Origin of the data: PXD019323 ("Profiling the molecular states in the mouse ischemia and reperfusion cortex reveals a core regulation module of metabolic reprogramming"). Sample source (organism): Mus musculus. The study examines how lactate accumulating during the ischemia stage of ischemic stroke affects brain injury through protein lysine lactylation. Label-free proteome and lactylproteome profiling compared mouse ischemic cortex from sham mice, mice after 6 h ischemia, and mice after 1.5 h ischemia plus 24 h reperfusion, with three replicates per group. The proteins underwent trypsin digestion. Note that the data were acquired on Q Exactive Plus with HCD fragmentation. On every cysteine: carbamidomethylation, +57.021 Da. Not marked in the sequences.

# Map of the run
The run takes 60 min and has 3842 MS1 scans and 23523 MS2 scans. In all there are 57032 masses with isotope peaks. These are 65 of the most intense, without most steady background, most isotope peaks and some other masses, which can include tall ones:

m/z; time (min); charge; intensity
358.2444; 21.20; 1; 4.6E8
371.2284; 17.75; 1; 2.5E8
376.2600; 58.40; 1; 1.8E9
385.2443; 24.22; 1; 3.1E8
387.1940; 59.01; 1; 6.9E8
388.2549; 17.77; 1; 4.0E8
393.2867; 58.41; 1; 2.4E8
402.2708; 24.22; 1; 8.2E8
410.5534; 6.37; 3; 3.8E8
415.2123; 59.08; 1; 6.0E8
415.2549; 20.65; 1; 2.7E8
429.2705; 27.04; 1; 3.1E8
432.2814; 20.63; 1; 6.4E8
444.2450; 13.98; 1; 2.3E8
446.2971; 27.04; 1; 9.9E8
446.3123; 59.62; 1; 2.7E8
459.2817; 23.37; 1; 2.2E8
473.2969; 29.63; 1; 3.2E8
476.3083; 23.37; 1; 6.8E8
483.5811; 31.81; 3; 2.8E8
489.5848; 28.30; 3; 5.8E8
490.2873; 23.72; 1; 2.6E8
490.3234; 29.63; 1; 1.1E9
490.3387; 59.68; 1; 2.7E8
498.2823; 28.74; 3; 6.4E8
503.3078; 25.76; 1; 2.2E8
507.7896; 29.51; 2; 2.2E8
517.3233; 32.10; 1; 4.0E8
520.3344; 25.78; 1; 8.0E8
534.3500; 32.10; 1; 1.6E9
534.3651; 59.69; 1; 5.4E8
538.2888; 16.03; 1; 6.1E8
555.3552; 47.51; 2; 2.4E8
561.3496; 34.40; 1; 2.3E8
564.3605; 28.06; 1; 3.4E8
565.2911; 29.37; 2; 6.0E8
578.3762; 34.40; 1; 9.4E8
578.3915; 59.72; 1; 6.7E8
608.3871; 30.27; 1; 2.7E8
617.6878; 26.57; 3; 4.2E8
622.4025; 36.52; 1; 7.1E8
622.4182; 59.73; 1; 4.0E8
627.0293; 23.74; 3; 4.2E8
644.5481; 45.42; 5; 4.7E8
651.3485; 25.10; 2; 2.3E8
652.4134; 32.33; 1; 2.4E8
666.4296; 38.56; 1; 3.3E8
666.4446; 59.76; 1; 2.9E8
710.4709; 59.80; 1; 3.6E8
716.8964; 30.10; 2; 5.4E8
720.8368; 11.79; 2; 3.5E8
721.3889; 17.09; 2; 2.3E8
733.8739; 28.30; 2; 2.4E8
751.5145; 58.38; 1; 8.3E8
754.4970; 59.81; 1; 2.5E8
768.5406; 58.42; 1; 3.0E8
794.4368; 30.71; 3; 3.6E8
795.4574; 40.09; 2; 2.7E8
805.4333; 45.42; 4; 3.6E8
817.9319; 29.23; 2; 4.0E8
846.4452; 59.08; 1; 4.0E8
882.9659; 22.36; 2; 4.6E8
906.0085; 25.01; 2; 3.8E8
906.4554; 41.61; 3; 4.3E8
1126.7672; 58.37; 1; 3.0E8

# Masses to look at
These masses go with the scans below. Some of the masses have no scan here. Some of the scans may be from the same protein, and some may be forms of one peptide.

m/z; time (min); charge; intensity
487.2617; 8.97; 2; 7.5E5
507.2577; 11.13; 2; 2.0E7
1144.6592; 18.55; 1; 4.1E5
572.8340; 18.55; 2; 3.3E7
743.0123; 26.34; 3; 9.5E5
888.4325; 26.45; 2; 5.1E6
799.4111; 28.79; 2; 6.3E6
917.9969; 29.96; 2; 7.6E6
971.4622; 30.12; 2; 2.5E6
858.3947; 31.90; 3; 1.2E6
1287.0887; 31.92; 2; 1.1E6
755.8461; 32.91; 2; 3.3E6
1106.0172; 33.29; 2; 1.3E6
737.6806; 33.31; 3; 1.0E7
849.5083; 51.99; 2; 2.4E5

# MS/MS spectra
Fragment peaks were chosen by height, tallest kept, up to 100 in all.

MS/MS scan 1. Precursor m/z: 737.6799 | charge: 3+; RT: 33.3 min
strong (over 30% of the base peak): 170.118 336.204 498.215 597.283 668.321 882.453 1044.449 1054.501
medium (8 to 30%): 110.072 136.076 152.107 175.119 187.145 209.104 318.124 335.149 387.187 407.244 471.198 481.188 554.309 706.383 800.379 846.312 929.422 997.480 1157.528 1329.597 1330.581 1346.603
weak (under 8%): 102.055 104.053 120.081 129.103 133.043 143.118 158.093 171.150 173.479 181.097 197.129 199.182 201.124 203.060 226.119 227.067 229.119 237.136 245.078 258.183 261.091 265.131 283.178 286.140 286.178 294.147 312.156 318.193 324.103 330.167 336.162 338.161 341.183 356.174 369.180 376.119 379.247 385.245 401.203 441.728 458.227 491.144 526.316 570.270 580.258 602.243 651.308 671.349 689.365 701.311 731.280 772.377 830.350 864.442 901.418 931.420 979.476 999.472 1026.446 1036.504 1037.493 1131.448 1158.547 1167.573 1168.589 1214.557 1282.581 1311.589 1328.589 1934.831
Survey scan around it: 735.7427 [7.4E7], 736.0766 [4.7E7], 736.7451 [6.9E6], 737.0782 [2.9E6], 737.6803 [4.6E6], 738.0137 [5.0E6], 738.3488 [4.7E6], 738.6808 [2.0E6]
Peptide call: VVHAFDMEDLGDK[+86.0368]AVYCR
Certainty: highly likely, 90%
Matched peaks: y1 = 175.119 | y2 = 335.149 | y3 = 498.215 | y4 = 597.283 | y5 = 668.321 | y6 = 882.453 | y6++ = 441.728 | y7 = 997.480 | y8 = 1054.501 | b3 = 336.204 | b4 = 407.244 | b5 = 554.309 | b7 = 800.379 | b8 = 929.422 | b9 = 1044.449 | b10 = 1157.528 | b11 = 1214.557 | y1-NH3 = 158.093 | y2-NH3 = 318.124 | y3-NH3 = 481.188 | y4-NH3 = 580.258 | y7-H2O = 979.476 | b3-H2O = 318.193 | b9-H2O = 1026.446 | b10-H2O++ = 570.270 | a2 = 171.150 | a4 = 379.247 | a5 = 526.316 | int. DL-CO = 201.124 | int. HA = 209.104 | int. ED-H2O = 227.067 | int. DL = 229.119 | int. VH = 237.136 | int. ED = 245.078 | int. K[+86.0368]A-CO = 258.183 | int. ME = 261.091 | int. DLG = 286.140 | int. K[+86.0368]A = 286.178 | int. YC = 324.103 | int. DK[+86.0368] = 330.167 | int. HAF = 356.174 | int. DME = 376.119 | int. K[+86.0368]AV = 385.245 | int. GDK[+86.0368] = 387.187 | int. DK[+86.0368]A = 401.203 | int. GDK[+86.0368]A = 458.227 | int. HAFD = 471.198 | int. DMED = 491.144 | E immonium = 102.055 | M immonium = 104.053 | H immonium = 110.072 | F immonium = 120.081 | C(cam) immonium = 133.043 | Y immonium = 136.076

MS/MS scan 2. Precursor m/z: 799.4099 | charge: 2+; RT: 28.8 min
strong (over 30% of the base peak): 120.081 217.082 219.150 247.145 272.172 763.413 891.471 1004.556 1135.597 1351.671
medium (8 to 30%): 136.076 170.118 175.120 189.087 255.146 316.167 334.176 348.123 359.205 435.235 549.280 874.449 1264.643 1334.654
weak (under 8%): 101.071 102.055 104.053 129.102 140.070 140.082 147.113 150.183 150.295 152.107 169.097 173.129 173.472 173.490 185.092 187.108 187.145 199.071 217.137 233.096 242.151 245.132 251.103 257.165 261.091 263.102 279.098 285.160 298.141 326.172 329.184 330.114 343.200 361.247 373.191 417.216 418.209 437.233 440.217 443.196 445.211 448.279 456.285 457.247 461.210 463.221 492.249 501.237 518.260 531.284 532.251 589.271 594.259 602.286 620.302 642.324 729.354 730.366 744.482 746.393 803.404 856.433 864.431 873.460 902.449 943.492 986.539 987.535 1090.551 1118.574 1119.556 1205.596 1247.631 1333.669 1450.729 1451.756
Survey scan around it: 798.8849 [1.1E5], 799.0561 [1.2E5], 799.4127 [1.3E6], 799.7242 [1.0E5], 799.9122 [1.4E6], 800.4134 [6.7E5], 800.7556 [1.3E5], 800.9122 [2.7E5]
Peptide call: FVSEMLQK[+86.0368]NYPR
Certainty: highly likely, 90%
Matched peaks: y1 = 175.120 | y2 = 272.172 | y3 = 435.235 | y4 = 549.280 | y5 = 763.413 | y6 = 891.471 | y7 = 1004.556 | y8 = 1135.597 | y9 = 1264.643 | y10 = 1351.671 | y11 = 1450.729 | b2 = 247.145 | b3 = 334.176 | b4 = 463.221 | b5 = 594.259 | y2-NH3 = 255.146 | y3-NH3 = 418.209 | y4-NH3 = 532.251 | y6-NH3 = 874.449 | y7-NH3 = 987.535 | y8-NH3 = 1118.574 | y10-H2O = 1333.669 | y10-NH3 = 1334.654 | b3-H2O = 316.167 | b4-H2O = 445.211 | a2 = 219.150 | int. VS-H2O = 169.097 | int. VS = 187.108 | int. SE-CO = 189.087 | int. SE-H2O = 199.071 | int. SE = 217.082 | int. ML-CO = 217.137 | int. EM-CO = 233.096 | int. LQ = 242.151 | int. ML = 245.132 | int. EM = 261.091 | int. K[+86.0368]N = 329.184 | int. SEM-H2O = 330.114 | int. QK[+86.0368] = 343.200 | int. SEM = 348.123 | int. MLQ = 373.191 | int. LQK[+86.0368] = 456.285 | int. SEML = 461.210 | int. K[+86.0368]NY = 492.249 | int. QK[+86.0368]NY = 620.302 | Q immonium = 101.071 | E immonium = 102.055 | M immonium = 104.053 | F immonium = 120.081 | Y immonium = 136.076

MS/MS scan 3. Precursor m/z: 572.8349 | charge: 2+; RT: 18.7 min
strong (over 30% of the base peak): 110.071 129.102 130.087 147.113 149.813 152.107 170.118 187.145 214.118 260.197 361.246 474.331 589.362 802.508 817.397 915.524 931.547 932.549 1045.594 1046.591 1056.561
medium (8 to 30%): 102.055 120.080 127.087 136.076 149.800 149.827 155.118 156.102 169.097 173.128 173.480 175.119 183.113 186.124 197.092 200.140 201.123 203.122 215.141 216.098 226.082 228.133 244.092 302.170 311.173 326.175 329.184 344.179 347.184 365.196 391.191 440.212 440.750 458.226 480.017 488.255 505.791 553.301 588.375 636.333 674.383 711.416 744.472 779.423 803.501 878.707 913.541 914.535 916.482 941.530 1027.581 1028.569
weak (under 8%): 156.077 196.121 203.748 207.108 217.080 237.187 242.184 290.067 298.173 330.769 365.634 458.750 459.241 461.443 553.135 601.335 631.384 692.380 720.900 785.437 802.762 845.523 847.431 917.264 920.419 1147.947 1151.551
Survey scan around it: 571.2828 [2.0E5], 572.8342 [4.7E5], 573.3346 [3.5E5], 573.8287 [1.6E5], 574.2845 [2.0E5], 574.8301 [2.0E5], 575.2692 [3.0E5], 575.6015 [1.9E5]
Peptide call: VNEK[+86.0368]NLTLK
Certainty: highly likely, 90%
Matched peaks: y1 = 147.113 | y2 = 260.197 | y3 = 361.246 | y4 = 474.331 | y5 = 588.375 | y6 = 802.508 | y7 = 931.547 | y8 = 1045.594 | b2 = 214.118 | y1-H2O = 129.102 | y1-NH3 = 130.087 | y7-H2O = 913.541 | y8-H2O = 1027.581 | y8-NH3 = 1028.569 | b2-NH3 = 197.092 | a2 = 186.124 | int. NLT-H2O = 311.173 | int. NLT = 329.184 | int. NEK[+86.0368] = 458.226 | E immonium = 102.055

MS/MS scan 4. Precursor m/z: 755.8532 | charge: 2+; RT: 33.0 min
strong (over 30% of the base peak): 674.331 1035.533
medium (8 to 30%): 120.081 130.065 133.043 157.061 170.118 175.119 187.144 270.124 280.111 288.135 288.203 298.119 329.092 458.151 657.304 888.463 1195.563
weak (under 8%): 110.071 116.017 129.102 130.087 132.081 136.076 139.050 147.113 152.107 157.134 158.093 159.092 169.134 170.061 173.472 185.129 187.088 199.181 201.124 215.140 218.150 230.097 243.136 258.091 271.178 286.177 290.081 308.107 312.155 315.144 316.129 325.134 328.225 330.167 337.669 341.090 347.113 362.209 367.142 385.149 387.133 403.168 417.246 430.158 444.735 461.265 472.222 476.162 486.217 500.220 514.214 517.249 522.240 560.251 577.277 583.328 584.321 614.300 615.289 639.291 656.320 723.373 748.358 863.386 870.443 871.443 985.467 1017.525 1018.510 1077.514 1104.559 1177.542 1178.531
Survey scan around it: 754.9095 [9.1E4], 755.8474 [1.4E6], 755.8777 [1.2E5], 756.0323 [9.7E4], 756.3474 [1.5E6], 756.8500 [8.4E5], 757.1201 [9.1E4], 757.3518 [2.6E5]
Peptide call: EWCFK[+86.0368]PCEIR
Certainty: highly likely, 90%
Matched peaks: y1 = 175.119 | y2 = 288.203 | y3 = 417.246 | y4 = 577.277 | y5 = 674.331 | y5++ = 337.669 | y6 = 888.463 | y6++ = 444.735 | y7 = 1035.533 | y8 = 1195.563 | b2 = 316.129 | b3 = 476.162 | y1-NH3 = 158.093 | y2-NH3 = 271.178 | y4-NH3 = 560.251 | y5-H2O = 656.320 | y5-NH3 = 657.304 | y6-NH3 = 871.443 | y7-H2O = 1017.525 | y7-NH3 = 1018.510 | y8-H2O = 1177.542 | y8-NH3 = 1178.531 | b2-H2O = 298.119 | b3-H2O = 458.151 | a2 = 288.135 | int. EI-CO = 215.140 | int. PC-CO = 230.097 | int. EI = 243.136 | int. PC = 258.091 | int. CF-CO = 280.111 | int. CE = 290.081 | int. CF = 308.107 | int. FK[+86.0368] = 362.209 | int. PCE = 387.133 | int. CEI = 403.168 | int. K[+86.0368]PC = 472.222 | int. PCEI = 500.220 | int. CFK[+86.0368] = 522.240 | F immonium = 120.081 | C(cam) immonium = 133.043 | W immonium = 159.092

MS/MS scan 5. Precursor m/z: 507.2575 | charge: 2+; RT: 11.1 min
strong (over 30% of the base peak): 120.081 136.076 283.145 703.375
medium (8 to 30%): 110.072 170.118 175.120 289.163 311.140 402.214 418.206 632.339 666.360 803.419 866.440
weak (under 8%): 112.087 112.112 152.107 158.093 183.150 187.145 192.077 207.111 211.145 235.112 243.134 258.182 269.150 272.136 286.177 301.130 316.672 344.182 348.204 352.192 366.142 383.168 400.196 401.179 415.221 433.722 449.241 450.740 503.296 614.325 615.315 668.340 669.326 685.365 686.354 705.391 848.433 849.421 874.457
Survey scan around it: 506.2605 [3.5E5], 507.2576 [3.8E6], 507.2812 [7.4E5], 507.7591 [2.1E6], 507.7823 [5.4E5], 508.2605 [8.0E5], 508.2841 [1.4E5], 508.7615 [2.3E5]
Peptide call: FYAK[+86.0368]ENR
Certainty: highly likely, 90%
Matched peaks: y1 = 175.120 | y2 = 289.163 | y3 = 418.206 | y4 = 632.339 | y4++ = 316.672 | y5 = 703.375 | y5++ = 352.192 | y6 = 866.440 | y6++ = 433.722 | b2 = 311.140 | y1-NH3 = 158.093 | y2-NH3 = 272.136 | y3-H2O = 400.196 | y3-NH3 = 401.179 | y4-H2O = 614.325 | y4-NH3 = 615.315 | y5-H2O = 685.365 | y5-NH3 = 686.354 | y6-H2O = 848.433 | y6-NH3 = 849.421 | a2 = 283.145 | int. AK[+86.0368]-CO = 258.182 | int. AK[+86.0368] = 286.177 | int. K[+86.0368]E = 344.182 | int. AK[+86.0368]E = 415.221 | int. YAK[+86.0368] = 449.241 | R-NH3 immonium = 112.087 | F immonium = 120.081 | Y immonium = 136.076

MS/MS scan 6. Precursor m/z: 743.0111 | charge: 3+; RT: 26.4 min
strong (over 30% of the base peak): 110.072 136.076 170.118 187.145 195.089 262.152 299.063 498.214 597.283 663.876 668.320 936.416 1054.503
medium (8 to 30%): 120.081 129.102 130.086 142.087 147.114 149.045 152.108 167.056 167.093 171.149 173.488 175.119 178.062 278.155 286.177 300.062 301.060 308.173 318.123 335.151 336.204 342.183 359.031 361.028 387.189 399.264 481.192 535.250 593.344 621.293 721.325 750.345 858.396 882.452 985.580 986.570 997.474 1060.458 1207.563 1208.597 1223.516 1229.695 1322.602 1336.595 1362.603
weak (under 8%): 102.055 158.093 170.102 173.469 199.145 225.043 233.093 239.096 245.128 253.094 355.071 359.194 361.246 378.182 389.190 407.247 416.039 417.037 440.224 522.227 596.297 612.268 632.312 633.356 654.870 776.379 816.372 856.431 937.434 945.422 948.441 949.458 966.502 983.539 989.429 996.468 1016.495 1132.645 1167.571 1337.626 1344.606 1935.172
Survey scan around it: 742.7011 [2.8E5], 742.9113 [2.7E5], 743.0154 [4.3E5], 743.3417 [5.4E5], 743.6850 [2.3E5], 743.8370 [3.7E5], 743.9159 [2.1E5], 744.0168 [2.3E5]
Against scan 1, the neutral mass is about 15.99 Da heavier. Shared peaks include that scan's y1, y2, y3, y4, y5, y6, y7 and y8. Moved by the same mass: that scan's b7 to 816.372, b8 to 945.422.
Peptide call: VVHAFDM[+15.9949]EDLGDK[+86.0368]AVYCR
Certainty: highly likely, 90%
Matched peaks: y1 = 175.119 | y2 = 335.151 | y3 = 498.214 | y4 = 597.283 | y5 = 668.320 | y6 = 882.452 | y7 = 997.474 | y8 = 1054.503 | b2 = 199.145 | b3 = 336.204 | b7 = 816.372 | b8 = 945.422 | y1-NH3 = 158.093 | y2-NH3 = 318.123 | y3-NH3 = 481.192 | a2 = 171.149 | int. VHA = 308.173 | int. GDK[+86.0368] = 387.189 | E immonium = 102.055 | H immonium = 110.072 | F immonium = 120.081 | Y immonium = 136.076

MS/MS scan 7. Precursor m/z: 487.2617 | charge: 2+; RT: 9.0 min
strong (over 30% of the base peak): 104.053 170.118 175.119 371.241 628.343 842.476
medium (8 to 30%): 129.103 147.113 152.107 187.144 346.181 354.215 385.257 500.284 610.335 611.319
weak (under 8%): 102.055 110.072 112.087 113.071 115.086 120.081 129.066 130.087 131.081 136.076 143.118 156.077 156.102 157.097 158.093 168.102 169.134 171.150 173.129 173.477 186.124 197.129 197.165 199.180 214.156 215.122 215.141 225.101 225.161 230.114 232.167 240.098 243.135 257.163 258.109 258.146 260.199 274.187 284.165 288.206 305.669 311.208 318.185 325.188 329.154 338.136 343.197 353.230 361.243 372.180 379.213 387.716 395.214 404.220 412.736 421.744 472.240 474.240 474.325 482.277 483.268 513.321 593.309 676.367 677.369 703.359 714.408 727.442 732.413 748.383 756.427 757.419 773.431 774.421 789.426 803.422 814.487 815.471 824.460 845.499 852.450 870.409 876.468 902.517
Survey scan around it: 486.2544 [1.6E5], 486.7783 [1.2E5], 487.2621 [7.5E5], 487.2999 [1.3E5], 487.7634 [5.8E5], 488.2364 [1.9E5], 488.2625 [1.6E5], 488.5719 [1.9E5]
Peptide call: MK[+86.0368]QEPVR
Certainty: highly likely, 90%
Matched peaks: y1 = 175.119 | y2 = 274.187 | y3 = 371.241 | y4 = 500.284 | y5 = 628.343 | y6 = 842.476 | y6++ = 421.744 | b2 = 346.181 | b3 = 474.240 | y1-NH3 = 158.093 | y2-NH3 = 257.163 | y3-H2O = 353.230 | y3-NH3 = 354.215 | y4-H2O = 482.277 | y5-H2O = 610.335 | y5-NH3 = 611.319 | y5-H2O++ = 305.669 | y6-H2O = 824.460 | y6-H2O++ = 412.736 | b2-NH3 = 329.154 | a2 = 318.185 | int. PV-CO = 169.134 | int. PV = 197.129 | int. QE-CO = 230.114 | int. QE-H2O = 240.098 | int. QE = 258.109 | int. K[+86.0368]Q = 343.197 | int. K[+86.0368]QE = 472.240 | E immonium = 102.055 | M immonium = 104.053 | R-NH3 immonium = 112.087

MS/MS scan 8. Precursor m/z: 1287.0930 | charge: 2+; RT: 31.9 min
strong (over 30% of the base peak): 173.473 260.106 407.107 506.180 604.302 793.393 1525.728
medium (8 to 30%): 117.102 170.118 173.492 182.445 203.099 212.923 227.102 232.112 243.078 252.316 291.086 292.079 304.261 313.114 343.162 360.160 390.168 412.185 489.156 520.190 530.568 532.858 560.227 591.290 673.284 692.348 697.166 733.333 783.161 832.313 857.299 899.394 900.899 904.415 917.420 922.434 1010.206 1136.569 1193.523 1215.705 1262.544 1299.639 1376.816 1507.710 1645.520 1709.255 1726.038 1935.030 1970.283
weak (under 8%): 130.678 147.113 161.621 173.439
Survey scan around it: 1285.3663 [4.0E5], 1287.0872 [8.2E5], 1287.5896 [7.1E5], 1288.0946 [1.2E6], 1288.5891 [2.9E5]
Peptide call: VCMDLNDTVPEYK[+86.0368]ETTEESVK
Certainty: highly likely, 90%
Matched peaks: y1 = 147.113 | y5 = 591.290 | y6 = 692.348 | y7 = 793.393 | y8 = 922.434 | y9 = 1136.569 | y10 = 1299.639 | y12 = 1525.728 | b2 = 260.106 | b4 = 506.180 | y8-H2O = 904.415 | y12-H2O = 1507.710 | a2 = 232.112 | int. DLN = 343.162 | int. MDL = 360.160 | int. PEY = 390.168 | int. CMD = 407.107 | int. CMDL = 520.190 | int. PEYK[+86.0368] = 604.302

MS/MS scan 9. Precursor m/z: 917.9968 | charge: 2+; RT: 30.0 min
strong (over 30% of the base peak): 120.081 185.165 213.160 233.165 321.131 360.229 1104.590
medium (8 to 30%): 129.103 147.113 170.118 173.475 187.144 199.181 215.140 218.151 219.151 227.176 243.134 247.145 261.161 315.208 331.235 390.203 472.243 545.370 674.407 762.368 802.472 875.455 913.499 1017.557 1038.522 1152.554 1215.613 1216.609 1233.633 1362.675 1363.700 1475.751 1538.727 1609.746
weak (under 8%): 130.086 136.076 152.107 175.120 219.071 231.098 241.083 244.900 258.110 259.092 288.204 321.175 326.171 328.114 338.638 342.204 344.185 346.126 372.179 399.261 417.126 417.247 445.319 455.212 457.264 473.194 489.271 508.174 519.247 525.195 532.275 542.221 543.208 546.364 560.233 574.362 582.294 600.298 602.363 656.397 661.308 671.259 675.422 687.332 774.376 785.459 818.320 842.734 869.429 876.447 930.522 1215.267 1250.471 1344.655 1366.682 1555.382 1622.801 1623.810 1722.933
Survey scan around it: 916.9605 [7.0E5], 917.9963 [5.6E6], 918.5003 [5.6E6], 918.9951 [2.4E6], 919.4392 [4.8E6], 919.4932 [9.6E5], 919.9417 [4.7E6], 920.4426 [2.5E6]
Peptide call: IVFLEESSQQEK[+86.0368]LAK
Certainty: highly likely, 90%
Matched peaks: y1 = 147.113 | y2 = 218.151 | y3 = 331.235 | y4 = 545.370 | y5 = 674.407 | y6 = 802.472 | y7 = 930.522 | y8 = 1017.557 | y9 = 1104.590 | y10 = 1233.633 | y11 = 1362.675 | y12 = 1475.751 | b2 = 213.160 | b3 = 360.229 | b5 = 602.363 | y1-H2O = 129.103 | y1-NH3 = 130.086 | y5-H2O = 656.397 | y7-NH3 = 913.499 | y10-H2O = 1215.613 | y10-NH3 = 1216.609 | y11-H2O = 1344.655 | a2 = 185.165 | a5 = 574.362 | int. LE-CO = 215.140 | int. VF-CO = 219.151 | int. EE-CO = 231.098 | int. FL-CO = 233.165 | int. EE-H2O = 241.083 | int. LE = 243.134 | int. VF = 247.145 | int. QE = 258.110 | int. EE = 259.092 | int. FL = 261.161 | int. EES-H2O = 328.114 | int. EES = 346.126 | int. LEE = 372.179 | int. FLE = 390.203 | int. K[+86.0368]LA = 399.261 | int. EK[+86.0368]L = 457.264 | int. QEK[+86.0368] = 472.243 | int. VFLE = 489.271 | int. FLEE = 519.247 | int. QQEK[+86.0368] = 600.298 | F immonium = 120.081

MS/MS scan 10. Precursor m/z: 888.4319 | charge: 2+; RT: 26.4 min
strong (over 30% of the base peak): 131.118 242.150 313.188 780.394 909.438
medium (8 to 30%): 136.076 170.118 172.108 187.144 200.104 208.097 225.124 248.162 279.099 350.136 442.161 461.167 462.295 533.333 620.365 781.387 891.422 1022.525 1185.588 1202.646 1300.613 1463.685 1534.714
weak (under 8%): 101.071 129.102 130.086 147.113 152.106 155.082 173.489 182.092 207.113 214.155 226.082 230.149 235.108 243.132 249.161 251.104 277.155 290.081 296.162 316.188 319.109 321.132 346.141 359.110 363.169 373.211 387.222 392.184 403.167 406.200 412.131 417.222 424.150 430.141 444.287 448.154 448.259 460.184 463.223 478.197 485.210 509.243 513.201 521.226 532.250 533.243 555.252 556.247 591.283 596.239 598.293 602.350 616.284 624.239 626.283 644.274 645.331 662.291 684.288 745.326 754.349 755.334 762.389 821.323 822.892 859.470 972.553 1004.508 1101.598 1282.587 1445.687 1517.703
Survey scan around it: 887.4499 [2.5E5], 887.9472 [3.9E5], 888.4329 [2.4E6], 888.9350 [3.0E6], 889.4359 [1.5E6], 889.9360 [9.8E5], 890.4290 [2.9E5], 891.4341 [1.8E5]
Peptide call: IQAYDYLECSAK[+86.0368]TK
Certainty: highly likely, 90%
Matched peaks: y1 = 147.113 | y2 = 248.162 | y3 = 462.295 | y4 = 533.333 | y5 = 620.365 | y6 = 780.394 | y7 = 909.438 | y8 = 1022.525 | y9 = 1185.588 | y10 = 1300.613 | y11 = 1463.685 | y12 = 1534.714 | b2 = 242.150 | b3 = 313.188 | b5 = 591.283 | b6 = 754.349 | y1-H2O = 129.102 | y1-NH3 = 130.086 | y2-H2O = 230.149 | y3-H2O = 444.287 | y5-H2O = 602.350 | y6-H2O = 762.389 | y7-H2O = 891.422 | y8-H2O = 1004.508 | y12-NH3 = 1517.703 | y13-H2O++ = 822.892 | b2-NH3 = 225.124 | b3-NH3 = 296.162 | a2 = 214.155 | int. QA-CO = 172.108 | int. QA = 200.104 | int. AY-CO = 207.113 | int. AY = 235.108 | int. YL-CO = 249.161 | int. YD-CO = 251.104 | int. YL = 277.155 | int. YD = 279.099 | int. EC = 290.081 | int. K[+86.0368]T = 316.188 | int. CSA = 319.109 | int. AYD = 350.136 | int. QAY = 363.169 | int. SAK[+86.0368] = 373.211 | int. DYL = 392.184 | int. LEC = 403.167 | int. YLE = 406.200 | int. YDY = 442.161 | int. ECSA = 448.154 | int. QAYD = 478.197 | int. AYDY = 513.201 | int. DYLE = 521.226 | int. CSAK[+86.0368] = 533.243 | Q immonium = 101.071 | Y immonium = 136.076

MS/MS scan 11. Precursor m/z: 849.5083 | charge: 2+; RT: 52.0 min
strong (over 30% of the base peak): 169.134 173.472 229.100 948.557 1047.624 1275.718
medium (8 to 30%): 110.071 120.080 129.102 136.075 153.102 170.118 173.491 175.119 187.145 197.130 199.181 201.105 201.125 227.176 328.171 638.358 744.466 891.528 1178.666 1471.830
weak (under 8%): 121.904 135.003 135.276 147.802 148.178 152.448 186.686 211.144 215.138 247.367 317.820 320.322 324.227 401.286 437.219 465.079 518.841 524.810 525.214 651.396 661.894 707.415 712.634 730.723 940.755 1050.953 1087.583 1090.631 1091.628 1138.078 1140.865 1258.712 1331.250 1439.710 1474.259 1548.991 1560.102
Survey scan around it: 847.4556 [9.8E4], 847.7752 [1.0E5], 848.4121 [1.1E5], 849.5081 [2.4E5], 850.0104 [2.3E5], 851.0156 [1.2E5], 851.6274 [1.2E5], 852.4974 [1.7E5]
Peptide call: LIPVPMVGFK[+86.0368]ELLR
Certainty: highly likely, 90%
Matched peaks: y1 = 175.119 | y3 = 401.286 | y5 = 744.466 | y6 = 891.528 | y7 = 948.557 | y8 = 1047.624 | y9 = 1178.666 | y10 = 1275.718 | y10++ = 638.358 | y12 = 1471.830 | b2 = 227.176 | b3 = 324.227 | b6 = 651.396 | a2 = 199.181 | int. PV-CO = 169.134 | int. PV = 197.130 | int. PM-CO = 201.105 | int. IP = 211.144 | int. PM = 229.100 | int. VPM = 328.171 | F immonium = 120.080

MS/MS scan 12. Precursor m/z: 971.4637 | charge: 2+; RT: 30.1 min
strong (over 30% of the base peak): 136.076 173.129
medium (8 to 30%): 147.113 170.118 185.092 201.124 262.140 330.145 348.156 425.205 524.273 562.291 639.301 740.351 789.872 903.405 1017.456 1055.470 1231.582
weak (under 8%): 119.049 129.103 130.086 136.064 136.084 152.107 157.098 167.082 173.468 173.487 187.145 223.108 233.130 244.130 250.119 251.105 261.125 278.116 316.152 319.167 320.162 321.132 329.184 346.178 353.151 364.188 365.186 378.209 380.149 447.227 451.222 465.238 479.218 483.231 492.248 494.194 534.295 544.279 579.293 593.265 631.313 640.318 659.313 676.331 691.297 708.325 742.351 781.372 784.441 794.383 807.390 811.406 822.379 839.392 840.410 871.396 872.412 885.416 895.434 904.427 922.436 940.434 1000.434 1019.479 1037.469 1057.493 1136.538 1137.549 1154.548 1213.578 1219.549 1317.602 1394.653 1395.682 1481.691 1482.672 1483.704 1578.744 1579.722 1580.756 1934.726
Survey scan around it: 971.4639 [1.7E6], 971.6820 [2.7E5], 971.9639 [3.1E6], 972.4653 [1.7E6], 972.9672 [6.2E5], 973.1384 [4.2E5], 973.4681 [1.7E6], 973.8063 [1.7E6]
Peptide call: SLYPSYK[+86.0368]NYTDVYDK
Certainty: highly likely, 90%
Matched peaks: y1 = 147.113 | y2 = 262.140 | y3 = 425.205 | y4 = 524.273 | y5 = 639.301 | y6 = 740.351 | y7 = 903.405 | y8 = 1017.456 | y9 = 1231.582 | y10 = 1394.653 | y11 = 1481.691 | y12 = 1578.744 | y12++ = 789.872 | y13++ = 871.396 | b2 = 201.124 | b3 = 364.188 | y1-H2O = 129.103 | y1-NH3 = 130.086 | y2-H2O = 244.130 | y8-NH3 = 1000.434 | y9-H2O = 1213.578 | b3-H2O = 346.178 | a2 = 173.129 | int. PS-CO = 157.098 | int. PS-H2O = 167.082 | int. PS = 185.092 | int. SY-CO = 223.108 | int. YP-CO = 233.130 | int. NY-CO = 250.119 | int. SY = 251.105 | int. YP = 261.125 | int. NY = 278.116 | int. TDV = 316.152 | int. K[+86.0368]N = 329.184 | int. YPS-H2O = 330.145 | int. YPS = 348.156 | int. YTD = 380.149 | int. SYK[+86.0368]-H2O = 447.227 | int. SYK[+86.0368] = 465.238 | int. YTDV = 479.218 | int. YK[+86.0368]N = 492.248 | int. PSYK[+86.0368] = 562.291 | int. PSYK[+86.0368]N = 676.331 | int. PSYK[+86.0368]NY = 839.392 | Y immonium = 136.076

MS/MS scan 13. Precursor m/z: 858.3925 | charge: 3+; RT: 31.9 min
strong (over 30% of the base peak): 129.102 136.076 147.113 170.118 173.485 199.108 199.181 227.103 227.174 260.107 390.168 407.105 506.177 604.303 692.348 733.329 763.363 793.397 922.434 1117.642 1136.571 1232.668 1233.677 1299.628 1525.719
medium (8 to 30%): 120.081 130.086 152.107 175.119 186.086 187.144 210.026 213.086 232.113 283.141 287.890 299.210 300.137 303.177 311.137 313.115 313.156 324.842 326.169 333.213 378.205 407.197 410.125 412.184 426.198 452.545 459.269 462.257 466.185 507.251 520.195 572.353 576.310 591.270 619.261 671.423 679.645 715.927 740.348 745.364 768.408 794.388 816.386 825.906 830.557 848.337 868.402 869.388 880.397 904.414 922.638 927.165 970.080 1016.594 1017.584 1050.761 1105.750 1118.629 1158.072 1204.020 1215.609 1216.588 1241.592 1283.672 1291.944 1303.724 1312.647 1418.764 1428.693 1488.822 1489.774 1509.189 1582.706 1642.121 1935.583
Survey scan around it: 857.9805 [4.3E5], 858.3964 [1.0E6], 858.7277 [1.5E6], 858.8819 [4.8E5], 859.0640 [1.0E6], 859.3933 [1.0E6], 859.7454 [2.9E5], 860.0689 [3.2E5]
Same neutral mass as scan 8, at another charge and at about the same time. Recurring here: scan 8's b4, y1, y6, y7, y8, y9, y10 and y12.
Peptide call: VCMDLNDTVPEYK[+86.0368]ETTEESVK
Certainty: highly likely, 90%
Matched peaks: y1 = 147.113 | y3 = 333.213 | y4 = 462.257 | y6 = 692.348 | y7 = 793.397 | y8 = 922.434 | y9 = 1136.571 | y10 = 1299.628 | y11 = 1428.693 | y12 = 1525.719 | y12++ = 763.363 | b2 = 260.107 | b4 = 506.177 | b5 = 619.261 | b7 = 848.337 | y1-H2O = 129.102 | y1-NH3 = 130.086 | y8-H2O = 904.414 | a2 = 232.113 | int. PEY = 390.168 | int. CMD = 407.105 | int. PEYK[+86.0368] = 604.303 | Y immonium = 136.076

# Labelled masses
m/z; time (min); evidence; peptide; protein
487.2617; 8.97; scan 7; MK[+86.0368]QEPVR; Rhob (or a close relative)
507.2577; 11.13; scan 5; FYAK[+86.0368]ENR; Cisd1
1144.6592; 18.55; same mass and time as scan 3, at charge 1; VNEK[+86.0368]NLTLK; Gda
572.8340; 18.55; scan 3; VNEK[+86.0368]NLTLK; Gda
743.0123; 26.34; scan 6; VVHAFDM[+15.9949]EDLGDK[+86.0368]AVYCR; Cisd1
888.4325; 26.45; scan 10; IQAYDYLECSAK[+86.0368]TK; Rhob
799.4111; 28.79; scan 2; FVSEMLQK[+86.0368]NYPR; Gda
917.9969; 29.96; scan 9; IVFLEESSQQEK[+86.0368]LAK; Gda
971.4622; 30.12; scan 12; SLYPSYK[+86.0368]NYTDVYDK; Gda
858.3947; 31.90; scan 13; VCMDLNDTVPEYK[+86.0368]ETTEESVK; Gda
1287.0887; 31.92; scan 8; VCMDLNDTVPEYK[+86.0368]ETTEESVK; Gda
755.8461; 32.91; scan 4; EWCFK[+86.0368]PCEIR; Gda
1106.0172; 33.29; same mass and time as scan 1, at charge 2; VVHAFDMEDLGDK[+86.0368]AVYCR; Cisd1
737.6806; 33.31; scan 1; VVHAFDMEDLGDK[+86.0368]AVYCR; Cisd1
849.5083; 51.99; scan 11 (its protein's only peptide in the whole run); LIPVPMVGFK[+86.0368]ELLR; Nup54 (rests on one peptide)

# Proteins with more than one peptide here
- Scans 1, 5 and 6: 2 peptides of CDGSH iron-sulfur domain-containing protein 1 (Cisd1, Q91WS0). These scans cover residues 34-40 and 56-73 of its 108 residues.
- Scans 2, 3, 4, 8, 9, 12 and 13: 6 peptides of Guanine deaminase (Gda, Q9R111). These scans cover residues 42-66, 169-189, 194-205, 253-267 and 358-366 of its 454 residues.
- Scans 7 and 10: 2 peptides of Rho-related GTP-binding protein RhoB (Rhob, P62746). These scans cover residues 134-140 and 151-164 of its 196 residues. 1 of the peptides could also come from a close relative.